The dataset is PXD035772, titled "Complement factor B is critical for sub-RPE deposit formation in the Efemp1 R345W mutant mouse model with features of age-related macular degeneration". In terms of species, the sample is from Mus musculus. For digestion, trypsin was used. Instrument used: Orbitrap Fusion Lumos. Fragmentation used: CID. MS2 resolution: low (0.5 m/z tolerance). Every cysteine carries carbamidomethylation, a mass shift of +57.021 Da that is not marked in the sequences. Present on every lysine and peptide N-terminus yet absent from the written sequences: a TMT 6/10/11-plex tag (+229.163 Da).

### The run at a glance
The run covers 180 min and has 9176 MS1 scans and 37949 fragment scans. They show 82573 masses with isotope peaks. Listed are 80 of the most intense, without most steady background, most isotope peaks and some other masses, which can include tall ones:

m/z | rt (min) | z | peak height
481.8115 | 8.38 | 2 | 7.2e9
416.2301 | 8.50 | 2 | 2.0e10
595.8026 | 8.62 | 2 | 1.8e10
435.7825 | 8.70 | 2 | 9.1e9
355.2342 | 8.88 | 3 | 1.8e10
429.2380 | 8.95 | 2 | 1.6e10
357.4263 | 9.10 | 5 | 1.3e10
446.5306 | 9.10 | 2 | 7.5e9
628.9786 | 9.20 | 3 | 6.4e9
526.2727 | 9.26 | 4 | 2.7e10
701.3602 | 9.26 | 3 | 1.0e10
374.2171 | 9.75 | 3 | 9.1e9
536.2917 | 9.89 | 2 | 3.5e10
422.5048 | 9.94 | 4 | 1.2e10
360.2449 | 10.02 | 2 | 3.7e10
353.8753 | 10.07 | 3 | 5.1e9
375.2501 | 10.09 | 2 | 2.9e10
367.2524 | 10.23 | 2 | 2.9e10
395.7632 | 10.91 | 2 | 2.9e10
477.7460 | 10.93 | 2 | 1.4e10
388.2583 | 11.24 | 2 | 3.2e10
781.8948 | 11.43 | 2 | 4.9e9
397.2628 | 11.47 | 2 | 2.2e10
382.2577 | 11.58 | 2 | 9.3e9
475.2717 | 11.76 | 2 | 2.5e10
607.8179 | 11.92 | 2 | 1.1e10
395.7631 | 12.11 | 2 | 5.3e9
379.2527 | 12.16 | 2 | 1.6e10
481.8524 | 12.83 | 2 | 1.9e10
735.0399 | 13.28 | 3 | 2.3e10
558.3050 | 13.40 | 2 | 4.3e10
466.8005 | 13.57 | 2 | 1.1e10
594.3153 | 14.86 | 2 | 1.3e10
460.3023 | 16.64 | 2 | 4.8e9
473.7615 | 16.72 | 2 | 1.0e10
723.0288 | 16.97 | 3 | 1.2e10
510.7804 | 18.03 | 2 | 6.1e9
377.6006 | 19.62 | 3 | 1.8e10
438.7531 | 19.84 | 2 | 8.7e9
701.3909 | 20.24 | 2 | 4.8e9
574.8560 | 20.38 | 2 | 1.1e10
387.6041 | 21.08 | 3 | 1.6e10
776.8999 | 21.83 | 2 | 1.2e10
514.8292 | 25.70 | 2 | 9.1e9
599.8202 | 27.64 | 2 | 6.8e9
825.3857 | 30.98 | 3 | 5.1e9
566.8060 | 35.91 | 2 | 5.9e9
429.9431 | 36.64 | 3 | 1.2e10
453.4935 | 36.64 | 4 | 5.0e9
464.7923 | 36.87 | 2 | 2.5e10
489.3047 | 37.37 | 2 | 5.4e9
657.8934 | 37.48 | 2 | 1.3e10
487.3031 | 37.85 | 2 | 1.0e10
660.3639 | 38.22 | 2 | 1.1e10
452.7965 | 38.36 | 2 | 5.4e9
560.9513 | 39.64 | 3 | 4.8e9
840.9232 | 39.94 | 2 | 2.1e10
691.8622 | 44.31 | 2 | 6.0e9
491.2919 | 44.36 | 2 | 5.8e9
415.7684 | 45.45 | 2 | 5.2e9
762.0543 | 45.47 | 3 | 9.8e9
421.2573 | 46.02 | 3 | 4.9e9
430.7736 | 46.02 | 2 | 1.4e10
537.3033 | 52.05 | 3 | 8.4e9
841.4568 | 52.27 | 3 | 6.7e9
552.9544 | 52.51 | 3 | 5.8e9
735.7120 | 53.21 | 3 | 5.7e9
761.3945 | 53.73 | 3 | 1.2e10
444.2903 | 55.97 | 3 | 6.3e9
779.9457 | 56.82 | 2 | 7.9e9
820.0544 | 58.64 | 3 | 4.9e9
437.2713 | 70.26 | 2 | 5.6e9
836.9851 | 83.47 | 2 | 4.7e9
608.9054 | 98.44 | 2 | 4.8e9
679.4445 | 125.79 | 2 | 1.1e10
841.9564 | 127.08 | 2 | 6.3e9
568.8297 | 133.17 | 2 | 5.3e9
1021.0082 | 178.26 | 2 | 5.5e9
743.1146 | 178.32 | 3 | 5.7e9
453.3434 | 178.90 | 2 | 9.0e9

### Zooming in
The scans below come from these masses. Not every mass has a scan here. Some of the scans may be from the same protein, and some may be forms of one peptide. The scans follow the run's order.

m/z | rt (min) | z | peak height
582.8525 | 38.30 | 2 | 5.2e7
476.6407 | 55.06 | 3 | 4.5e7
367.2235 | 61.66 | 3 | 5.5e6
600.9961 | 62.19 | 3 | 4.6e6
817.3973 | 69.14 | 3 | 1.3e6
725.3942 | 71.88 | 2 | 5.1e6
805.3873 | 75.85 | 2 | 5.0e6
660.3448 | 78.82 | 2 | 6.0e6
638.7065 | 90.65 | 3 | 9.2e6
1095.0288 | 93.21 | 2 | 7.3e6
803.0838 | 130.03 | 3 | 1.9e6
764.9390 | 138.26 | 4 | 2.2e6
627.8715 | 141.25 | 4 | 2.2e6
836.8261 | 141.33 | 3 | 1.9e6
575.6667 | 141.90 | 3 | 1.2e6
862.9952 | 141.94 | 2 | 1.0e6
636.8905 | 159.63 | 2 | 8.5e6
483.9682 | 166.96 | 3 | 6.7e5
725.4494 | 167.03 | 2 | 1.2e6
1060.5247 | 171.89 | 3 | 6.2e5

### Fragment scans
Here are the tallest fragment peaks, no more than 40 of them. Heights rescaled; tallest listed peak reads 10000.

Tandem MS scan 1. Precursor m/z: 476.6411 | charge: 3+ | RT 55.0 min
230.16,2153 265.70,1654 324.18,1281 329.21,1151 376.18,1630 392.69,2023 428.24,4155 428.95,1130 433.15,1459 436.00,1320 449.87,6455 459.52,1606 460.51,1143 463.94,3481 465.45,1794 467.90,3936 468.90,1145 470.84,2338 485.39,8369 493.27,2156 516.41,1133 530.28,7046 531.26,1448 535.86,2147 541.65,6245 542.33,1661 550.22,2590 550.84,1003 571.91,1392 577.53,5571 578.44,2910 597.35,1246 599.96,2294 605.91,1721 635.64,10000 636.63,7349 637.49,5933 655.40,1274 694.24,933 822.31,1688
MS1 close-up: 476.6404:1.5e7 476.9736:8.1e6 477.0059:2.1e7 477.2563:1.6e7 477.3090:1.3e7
Fragment annotation: 265.70 y3++ | 329.21 b1+ | 376.18 y1+ | 428.24 b2+ | 433.15 y2+ | 449.87 b6++ | 470.84 precursor-H2O+++ | 530.28 y3+ | 531.26 y3+ isotope | 550.22 y8++ | 655.40 b4+
Peptide call: VVLNSRPGK (confidence 90%)
Protein: Prostaglandin reductase 2 (Ptgr2, Q8VDQ1)

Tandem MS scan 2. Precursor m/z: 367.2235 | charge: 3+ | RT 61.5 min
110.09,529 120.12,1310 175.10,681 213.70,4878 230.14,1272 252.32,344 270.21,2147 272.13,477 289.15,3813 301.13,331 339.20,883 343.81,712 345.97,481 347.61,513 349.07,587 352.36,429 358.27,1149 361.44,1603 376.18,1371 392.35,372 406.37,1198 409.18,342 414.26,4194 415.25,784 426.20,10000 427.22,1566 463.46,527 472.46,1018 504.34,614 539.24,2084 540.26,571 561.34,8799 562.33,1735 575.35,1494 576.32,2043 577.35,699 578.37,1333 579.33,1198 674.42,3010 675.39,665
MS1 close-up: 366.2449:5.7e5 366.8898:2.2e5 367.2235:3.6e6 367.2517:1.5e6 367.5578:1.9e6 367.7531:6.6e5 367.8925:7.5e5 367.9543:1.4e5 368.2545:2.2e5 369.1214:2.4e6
Fragment annotation: 110.09 immonium H | 120.12 immonium F | 175.10 y1+ | 213.70 y3++ | 270.21 y4++ | 272.13 y2-NH3+ | 289.15 y2+ | 301.13 b1+ | 343.81 y5++ | 361.44 precursor-H2O+++ | 406.37 b5++ | 409.18 y3-NH3+ | 414.26 b2+ | 415.25 b2+ isotope | 426.20 y3+ | 427.22 y3+ isotope | 463.46 b6++ | 539.24 y4+ | 540.26 y4+ isotope | 561.34 b3+ | 562.33 b3+ isotope | 674.42 b4+ | 675.39 b4+ isotope
Peptide call: ALFLHNR (confidence 99%)
Protein: Integrin alpha-V (Itgav, P43406)

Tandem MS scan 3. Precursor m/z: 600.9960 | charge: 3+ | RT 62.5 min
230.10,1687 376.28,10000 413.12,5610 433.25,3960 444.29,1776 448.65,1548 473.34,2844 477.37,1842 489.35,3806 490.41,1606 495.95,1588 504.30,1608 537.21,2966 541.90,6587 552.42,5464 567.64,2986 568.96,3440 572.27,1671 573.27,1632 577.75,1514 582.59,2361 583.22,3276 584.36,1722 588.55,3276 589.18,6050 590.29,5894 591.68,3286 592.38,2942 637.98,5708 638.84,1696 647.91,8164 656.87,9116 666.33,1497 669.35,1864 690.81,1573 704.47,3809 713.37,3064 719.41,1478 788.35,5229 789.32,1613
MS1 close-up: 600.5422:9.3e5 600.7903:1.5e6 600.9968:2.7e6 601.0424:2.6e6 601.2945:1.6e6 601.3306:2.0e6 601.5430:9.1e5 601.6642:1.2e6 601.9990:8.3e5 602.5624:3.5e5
Fragment annotation: 376.28 y1+ | 444.29 y6-H2O++ | 448.65 b6++ | 477.37 b7++ | 489.35 y2+ | 490.41 y2+ isotope | 541.90 b8++ | 656.87 b10++ | 666.33 b4+ | 713.37 b11++ | 719.41 y4+
Peptide call: EHGLTEGEETIK (confidence 99%)
Protein: Nesprin-2 (Syne2, Q6ZWQ0)

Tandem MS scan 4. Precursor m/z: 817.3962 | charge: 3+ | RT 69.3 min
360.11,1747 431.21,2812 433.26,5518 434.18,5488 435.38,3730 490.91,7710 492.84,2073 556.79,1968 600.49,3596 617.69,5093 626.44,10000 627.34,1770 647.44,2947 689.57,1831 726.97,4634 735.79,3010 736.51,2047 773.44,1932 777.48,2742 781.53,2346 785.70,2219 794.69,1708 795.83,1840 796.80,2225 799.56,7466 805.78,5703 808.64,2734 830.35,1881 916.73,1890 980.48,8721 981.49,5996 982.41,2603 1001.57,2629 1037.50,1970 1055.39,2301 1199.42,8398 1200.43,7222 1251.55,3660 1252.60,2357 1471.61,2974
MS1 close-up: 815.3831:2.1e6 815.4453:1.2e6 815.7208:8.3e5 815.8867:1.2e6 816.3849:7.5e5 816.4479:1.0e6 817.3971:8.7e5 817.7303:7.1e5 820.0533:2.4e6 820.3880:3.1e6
Fragment annotation: no assignments
Peptide call: no peptide assigned

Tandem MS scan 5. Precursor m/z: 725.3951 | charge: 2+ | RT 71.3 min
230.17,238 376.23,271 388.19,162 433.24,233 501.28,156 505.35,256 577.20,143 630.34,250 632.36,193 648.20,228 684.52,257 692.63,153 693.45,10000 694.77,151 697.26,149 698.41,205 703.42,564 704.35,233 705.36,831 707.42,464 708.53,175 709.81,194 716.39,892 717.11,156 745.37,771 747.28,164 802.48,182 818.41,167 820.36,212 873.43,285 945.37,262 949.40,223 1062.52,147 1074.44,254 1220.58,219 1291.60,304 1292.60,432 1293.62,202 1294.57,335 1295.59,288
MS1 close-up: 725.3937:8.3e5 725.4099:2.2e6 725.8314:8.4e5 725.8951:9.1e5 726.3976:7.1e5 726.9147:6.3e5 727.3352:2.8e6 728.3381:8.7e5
Fragment annotation: 376.23 y1+ | 388.19 b2+ | 501.28 b3+ | 505.35 y2+ | 630.34 b4+ | 705.36 y4+ | 716.39 precursor-H2O++ | 745.37 b5+ | 820.36 y5+ | 945.37 b7+ | 949.40 y6+ | 1074.44 b8+
Peptide call: SALEDAEEK (confidence 99%)
Protein: Nesprin-2 (Syne2, Q6ZWQ0)

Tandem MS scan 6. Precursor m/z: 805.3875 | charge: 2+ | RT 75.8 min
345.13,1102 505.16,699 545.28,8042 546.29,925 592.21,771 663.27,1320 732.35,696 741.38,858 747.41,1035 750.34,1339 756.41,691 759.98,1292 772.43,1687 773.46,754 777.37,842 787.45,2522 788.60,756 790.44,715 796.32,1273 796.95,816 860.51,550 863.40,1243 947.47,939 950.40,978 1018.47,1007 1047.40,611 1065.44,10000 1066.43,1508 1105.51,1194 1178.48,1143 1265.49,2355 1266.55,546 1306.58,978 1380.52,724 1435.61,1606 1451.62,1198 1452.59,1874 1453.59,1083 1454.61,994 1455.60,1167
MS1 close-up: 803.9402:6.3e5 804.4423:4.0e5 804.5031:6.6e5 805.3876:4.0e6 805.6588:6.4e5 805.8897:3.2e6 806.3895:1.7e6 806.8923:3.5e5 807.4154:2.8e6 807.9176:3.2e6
Fragment annotation: 345.13 b1+ | 505.16 b2+ | 545.28 y4+ | 546.29 y4+ isotope | 592.21 b3+ | 663.27 b4+ | 732.35 b5-H2O+ | 747.41 y6+ | 750.34 b5+ | 796.32 precursor-H2O++ | 860.51 y7+ | 863.40 b6+ | 947.47 y8+ | 950.40 b7+ | 1018.47 y9+ | 1047.40 b8-H2O+ | 1065.44 b8+ | 1066.43 b8+ isotope | 1105.51 y10+ | 1178.48 b9+ | 1265.49 y11+ | 1266.55 y11+ isotope | 1306.58 b10+ | 1435.61 b11+
Peptide call: DCSASLSDLQER (confidence 99%)
Protein: Nesprin-2 (Syne2, Q6ZWQ0)

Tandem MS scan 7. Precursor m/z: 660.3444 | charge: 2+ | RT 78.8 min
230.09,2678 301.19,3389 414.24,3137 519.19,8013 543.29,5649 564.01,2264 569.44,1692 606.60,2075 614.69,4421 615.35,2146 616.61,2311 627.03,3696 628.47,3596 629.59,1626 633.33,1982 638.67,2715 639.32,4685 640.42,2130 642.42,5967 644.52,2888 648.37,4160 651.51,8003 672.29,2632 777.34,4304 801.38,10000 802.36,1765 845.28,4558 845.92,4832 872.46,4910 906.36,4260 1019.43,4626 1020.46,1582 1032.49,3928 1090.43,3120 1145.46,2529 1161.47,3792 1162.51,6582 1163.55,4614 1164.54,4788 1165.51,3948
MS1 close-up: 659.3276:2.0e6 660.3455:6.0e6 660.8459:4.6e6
Fragment annotation: 301.19 b1+ | 414.24 b2+ | 519.19 y4+ | 543.29 b3+ | 648.37 y5+ | 651.51 precursor-H2O++ | 672.29 b4+ | 777.34 y6+ | 801.38 b5+ | 802.36 b5+ isotope | 872.46 b6+ | 906.36 y7+ | 1019.43 y8+ | 1020.46 y8+ isotope | 1032.49 b7+ | 1145.46 b8+
Peptide call: ALEEEACLR (confidence 99%)
Protein: Nesprin-2 (Syne2, Q6ZWQ0)

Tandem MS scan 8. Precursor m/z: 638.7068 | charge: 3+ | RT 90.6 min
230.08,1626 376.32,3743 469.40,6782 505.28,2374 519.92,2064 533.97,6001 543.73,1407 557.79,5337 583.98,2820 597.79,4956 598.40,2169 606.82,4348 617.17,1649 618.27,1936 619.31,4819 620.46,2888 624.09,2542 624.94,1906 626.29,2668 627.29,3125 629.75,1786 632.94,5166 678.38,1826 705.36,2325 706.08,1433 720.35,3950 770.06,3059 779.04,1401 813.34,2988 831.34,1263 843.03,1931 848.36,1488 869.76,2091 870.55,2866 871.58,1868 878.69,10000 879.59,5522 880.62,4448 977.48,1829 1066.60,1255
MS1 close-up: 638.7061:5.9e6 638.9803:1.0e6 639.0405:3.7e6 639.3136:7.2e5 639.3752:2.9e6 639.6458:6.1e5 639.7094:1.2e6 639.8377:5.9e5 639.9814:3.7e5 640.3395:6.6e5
Fragment annotation: 376.32 y1+ | 469.40 b6++ | 505.28 y2+ | 533.97 b7++ | 597.79 b8++ | 619.31 y3+ | 632.94 precursor-H2O+++ | 678.38 b4-NH3+ | 705.36 b10++ | 720.35 y4+ | 770.06 b11++ | 831.34 y5-NH3+ | 848.36 y5+ | 977.48 y6+ | 1066.60 b7+
Peptide call: VRPLLEEQTNEK (confidence 99%)
Protein: Stefin-3 (Stfa3, P35173)

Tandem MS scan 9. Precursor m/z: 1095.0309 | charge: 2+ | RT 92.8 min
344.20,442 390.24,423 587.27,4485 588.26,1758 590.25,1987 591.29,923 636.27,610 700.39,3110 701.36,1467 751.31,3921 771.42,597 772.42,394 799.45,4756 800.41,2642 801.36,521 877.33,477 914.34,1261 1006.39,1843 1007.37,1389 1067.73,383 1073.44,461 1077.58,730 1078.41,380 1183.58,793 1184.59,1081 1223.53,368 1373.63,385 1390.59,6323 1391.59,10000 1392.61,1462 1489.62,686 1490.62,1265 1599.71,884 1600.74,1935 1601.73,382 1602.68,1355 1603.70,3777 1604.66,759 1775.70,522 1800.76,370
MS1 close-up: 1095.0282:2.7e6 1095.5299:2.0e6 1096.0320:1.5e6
Fragment annotation: 344.20 b1+ | 390.24 y4+ | 587.27 b4+ | 588.26 b4+ isotope | 590.25 y6+ | 591.29 y6+ isotope | 700.39 b5+ | 701.36 b5+ isotope | 771.42 a6+ | 799.45 b6+ | 800.41 b6+ isotope | 877.33 y9+ | 914.34 y19-H2O++ | 1006.39 y10+ | 1007.37 y10+ isotope | 1183.58 b10+ | 1373.63 y14-NH3+ | 1390.59 y14+ | 1489.62 y15+ | 1599.71 b14+ | 1602.68 y16+
Peptide call: NAGDLVPATDETADAESGAR (confidence 90%)
Protein: CDKN2A-interacting protein (Cdkn2aip, Q8BI72)

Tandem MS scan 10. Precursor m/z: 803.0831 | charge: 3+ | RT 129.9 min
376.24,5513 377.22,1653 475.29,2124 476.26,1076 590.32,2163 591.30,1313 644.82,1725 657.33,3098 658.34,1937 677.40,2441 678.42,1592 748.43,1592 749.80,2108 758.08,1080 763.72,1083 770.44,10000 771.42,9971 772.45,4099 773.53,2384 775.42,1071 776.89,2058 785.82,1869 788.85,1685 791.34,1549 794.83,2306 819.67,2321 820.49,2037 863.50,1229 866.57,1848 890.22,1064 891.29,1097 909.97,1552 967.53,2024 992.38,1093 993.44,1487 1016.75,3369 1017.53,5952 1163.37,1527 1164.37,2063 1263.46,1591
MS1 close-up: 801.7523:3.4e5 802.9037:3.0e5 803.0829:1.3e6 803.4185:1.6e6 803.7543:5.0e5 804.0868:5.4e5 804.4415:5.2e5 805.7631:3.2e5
Fragment annotation: 376.24 y1+ | 377.22 y1+ isotope | 475.29 y2+ | 590.32 y3+ | 644.82 b10++ | 657.33 b5+ | 677.40 y4+ | 748.43 y5+ | 770.44 b6+ | 819.67 y12++ | 863.50 y6+ | 992.38 y7+ | 1016.75 b17++
Peptide call: EAGAVLPEQYQEDASDVK (confidence 99%)
Protein: Suppressor of IKBKE 1 (Sike1, Q9CPR7)

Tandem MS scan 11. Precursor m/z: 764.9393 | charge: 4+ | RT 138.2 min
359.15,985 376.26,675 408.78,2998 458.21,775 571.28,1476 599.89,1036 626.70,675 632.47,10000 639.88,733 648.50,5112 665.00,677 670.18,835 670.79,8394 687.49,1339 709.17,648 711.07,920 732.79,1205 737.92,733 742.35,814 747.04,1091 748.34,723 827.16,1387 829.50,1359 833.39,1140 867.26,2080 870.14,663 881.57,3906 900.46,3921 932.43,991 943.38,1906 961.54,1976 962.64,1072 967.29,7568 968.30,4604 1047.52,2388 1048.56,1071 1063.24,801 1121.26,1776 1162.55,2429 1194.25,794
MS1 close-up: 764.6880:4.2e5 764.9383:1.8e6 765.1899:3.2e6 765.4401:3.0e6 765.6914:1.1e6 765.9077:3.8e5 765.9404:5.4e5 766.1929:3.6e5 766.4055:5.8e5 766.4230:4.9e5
Fragment annotation: 359.15 b1+ | 376.26 y1+ | 408.78 y5++ | 458.21 b2+ | 571.28 b3+ | 599.89 y9++ | 632.47 y13+++ | 648.50 y10++ | 670.79 y14+++ | 709.17 y15+++ | 742.35 y16+++ or y4-NH3+ | 827.16 y11++ | 829.50 y18+++ | 833.39 b5+ | 867.26 y19+++ | 881.57 b11++ | 900.46 y20+++ | 932.43 b6+ | 1047.52 b7+ | 1048.56 b7+ isotope | 1063.24 y15++ | 1121.26 b16++ | 1162.55 b8+ | 1194.25 y17++
Peptide call: EVIVYVDDNQKPPVGEGLNRK (confidence 99%)
Protein: Nuclear pore complex protein Nup98-Nup96 (Nup98, Q6PFD9)

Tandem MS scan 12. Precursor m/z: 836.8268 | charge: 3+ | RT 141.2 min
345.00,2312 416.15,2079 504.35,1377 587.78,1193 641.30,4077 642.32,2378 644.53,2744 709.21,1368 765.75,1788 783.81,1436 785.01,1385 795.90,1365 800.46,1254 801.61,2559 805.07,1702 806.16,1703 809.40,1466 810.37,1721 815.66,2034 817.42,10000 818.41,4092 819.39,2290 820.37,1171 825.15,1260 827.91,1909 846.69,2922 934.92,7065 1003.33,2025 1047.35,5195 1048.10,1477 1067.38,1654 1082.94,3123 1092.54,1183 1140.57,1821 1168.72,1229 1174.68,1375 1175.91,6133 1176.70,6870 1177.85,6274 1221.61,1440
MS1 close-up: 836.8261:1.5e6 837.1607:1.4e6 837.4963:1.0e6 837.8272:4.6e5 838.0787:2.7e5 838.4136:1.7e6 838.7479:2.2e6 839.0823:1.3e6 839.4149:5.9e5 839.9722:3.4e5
Fragment annotation: 345.00 b1+ | 416.15 b2+ | 504.35 y2+ | 587.78 y6++ | 641.30 b4+ | 644.53 y7++ | 709.21 y8++ | 765.75 y9++ | 800.46 y5-NH3+ | 817.42 y5+ | 818.41 y5+ isotope | 846.69 b11++ | 934.92 y12++ | 1003.33 b14++ | 1047.35 y14++ | 1067.38 b15++ | 1082.94 y15++ | 1092.54 b8+ | 1174.68 y6+ | 1221.61 b9+
Peptide call: DAPQPQILELKPSEQK (confidence 99%)
Protein: Nesprin-2 (Syne2, Q6ZWQ0)

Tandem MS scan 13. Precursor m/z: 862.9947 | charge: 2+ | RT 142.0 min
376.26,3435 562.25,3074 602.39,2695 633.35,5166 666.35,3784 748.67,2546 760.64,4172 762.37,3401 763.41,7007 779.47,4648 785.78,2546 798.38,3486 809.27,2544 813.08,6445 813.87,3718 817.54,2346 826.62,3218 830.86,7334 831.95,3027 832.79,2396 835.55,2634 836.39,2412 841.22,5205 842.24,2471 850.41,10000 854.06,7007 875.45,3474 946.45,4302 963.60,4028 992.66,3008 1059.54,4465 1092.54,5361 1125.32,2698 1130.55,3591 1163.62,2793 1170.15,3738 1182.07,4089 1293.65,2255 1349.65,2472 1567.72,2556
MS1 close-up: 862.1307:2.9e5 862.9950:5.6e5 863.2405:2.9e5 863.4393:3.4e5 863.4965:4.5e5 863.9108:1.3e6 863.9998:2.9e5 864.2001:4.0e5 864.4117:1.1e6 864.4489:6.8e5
Fragment annotation: 376.26 y1+ | 562.25 y3+ | 633.35 y4+ | 666.35 b4+ | 762.37 y5+ | 779.47 b5+ | 850.41 b6+ | 854.06 precursor-H2O++ | 875.45 y6+ | 946.45 y7+ | 963.60 b7+ | 1059.54 y8+ | 1092.54 b8+ | 1130.55 y9+ | 1163.62 b9+ | 1293.65 y10+ | 1349.65 b11+
Peptide call: TTYALALEAGEK (confidence 99%)
Protein: Nesprin-2 (Syne2, Q6ZWQ0)

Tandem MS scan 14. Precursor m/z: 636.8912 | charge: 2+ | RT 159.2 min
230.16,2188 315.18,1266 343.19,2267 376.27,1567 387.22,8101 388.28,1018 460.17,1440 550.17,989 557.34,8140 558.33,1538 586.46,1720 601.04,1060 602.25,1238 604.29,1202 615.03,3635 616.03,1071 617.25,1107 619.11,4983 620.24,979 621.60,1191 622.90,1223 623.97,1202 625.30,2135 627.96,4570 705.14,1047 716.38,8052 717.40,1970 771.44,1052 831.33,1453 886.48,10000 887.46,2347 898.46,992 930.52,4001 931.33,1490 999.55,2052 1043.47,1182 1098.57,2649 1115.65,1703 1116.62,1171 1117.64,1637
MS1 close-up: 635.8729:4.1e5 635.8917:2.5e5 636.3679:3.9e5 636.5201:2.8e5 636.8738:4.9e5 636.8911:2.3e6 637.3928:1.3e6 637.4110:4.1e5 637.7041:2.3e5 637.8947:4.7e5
Fragment annotation: 315.18 a1+ | 343.19 b1+ | 387.22 y3+ | 388.28 y3+ isotope | 557.34 b3+ | 558.33 b3+ isotope | 627.96 precursor-H2O++ | 716.38 y6+ | 717.40 y6+ isotope | 771.44 b5+ | 831.33 y7+ | 886.48 b6+ | 887.46 b6+ isotope | 930.52 y8+ | 931.33 y8+ isotope | 999.55 b7+ | 1098.57 b8+
Peptide call: IVDTIDIVR (confidence 99%)
Protein: Membrane-associated phosphatidylinositol transfer protein 1 (Pitpnm1, O35954)

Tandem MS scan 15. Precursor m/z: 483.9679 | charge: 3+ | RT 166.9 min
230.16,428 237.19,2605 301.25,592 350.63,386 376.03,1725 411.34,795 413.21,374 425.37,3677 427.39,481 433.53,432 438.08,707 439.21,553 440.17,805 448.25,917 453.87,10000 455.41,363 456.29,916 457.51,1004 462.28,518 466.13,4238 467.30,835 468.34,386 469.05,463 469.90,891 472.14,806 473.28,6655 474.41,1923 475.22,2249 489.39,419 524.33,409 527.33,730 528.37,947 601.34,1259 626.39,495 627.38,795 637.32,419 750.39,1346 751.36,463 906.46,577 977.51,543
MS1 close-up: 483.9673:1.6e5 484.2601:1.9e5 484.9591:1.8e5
Fragment annotation: 237.19 y2++ | 301.25 y4++ | 350.63 y5++ | 376.03 b4++ | 425.37 b5++ | 453.87 b6++ | 456.29 y2-NH3+ | 473.28 y2+ | 474.41 y2+ isotope | 489.39 b7++ | 524.33 b2+ | 527.33 y3-NH3+ | 601.34 y4+ | 637.32 b3+ | 750.39 b4+ | 751.36 b4+ isotope | 906.46 b6+ | 977.51 b7+
Peptide call: M[Oxidation]FLLVGAPK (confidence 99%)
Protein: Integrin alpha-V (Itgav, P43406)

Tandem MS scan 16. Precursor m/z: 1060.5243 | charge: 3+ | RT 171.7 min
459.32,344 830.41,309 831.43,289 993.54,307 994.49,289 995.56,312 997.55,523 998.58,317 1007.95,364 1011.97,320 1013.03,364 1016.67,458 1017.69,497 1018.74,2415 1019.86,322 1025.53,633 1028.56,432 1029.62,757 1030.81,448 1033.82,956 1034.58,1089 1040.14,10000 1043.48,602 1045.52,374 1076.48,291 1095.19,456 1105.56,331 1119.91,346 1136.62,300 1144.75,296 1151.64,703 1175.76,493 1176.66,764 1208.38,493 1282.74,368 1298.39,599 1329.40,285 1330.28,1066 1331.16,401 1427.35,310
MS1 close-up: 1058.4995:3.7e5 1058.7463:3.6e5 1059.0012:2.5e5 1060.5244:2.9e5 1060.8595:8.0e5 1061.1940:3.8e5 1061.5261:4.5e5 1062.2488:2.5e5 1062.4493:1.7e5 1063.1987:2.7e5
Fragment annotation: no assignments
Peptide call: unidentified

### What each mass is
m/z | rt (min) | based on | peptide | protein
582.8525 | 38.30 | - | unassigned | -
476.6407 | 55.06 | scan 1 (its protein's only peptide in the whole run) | VVLNSRPGK | Ptgr2 (rests on one peptide)
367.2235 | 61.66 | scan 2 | ALFLHNR | Itgav
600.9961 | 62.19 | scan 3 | EHGLTEGEETIK | Syne2
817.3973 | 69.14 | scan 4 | unassigned | -
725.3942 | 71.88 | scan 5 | SALEDAEEK | Syne2
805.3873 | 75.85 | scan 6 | DCSASLSDLQER | Syne2
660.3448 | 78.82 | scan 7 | ALEEEACLR | Syne2
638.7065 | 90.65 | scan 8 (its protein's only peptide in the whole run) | VRPLLEEQTNEK | Stfa3 (rests on one peptide)
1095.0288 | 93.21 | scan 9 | NAGDLVPATDETADAESGAR | Cdkn2aip
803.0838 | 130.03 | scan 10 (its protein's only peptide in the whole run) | EAGAVLPEQYQEDASDVK | Sike1 (rests on one peptide)
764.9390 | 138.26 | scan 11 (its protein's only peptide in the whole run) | EVIVYVDDNQKPPVGEGLNRK | Nup98 (rests on one peptide)
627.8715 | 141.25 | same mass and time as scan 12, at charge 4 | DAPQPQILELKPSEQK | Syne2
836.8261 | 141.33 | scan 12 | DAPQPQILELKPSEQK | Syne2
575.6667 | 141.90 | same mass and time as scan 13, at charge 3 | TTYALALEAGEK | Syne2
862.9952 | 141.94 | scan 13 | TTYALALEAGEK | Syne2
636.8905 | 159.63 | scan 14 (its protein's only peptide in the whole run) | IVDTIDIVR | Pitpnm1 (rests on one peptide)
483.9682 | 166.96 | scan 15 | M[Oxidation]FLLVGAPK | Itgav
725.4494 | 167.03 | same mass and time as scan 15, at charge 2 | M[Oxidation]FLLVGAPK | Itgav
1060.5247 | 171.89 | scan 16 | unassigned | -

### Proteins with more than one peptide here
- Scans 2 and 15: 2 peptides of Integrin alpha-V (Itgav, P43406). These scans cover residues 64-72 and 541-547 of its 1044 residues.
- Scans 3, 5, 6, 7, 12 and 13: 6 peptides of Nesprin-2 (Syne2, Q6ZWQ0). These scans cover residues 1106-1117, 1992-2003, 3656-3664, 4368-4383, 4807-4815 and 5743-5754 of its 6874 residues.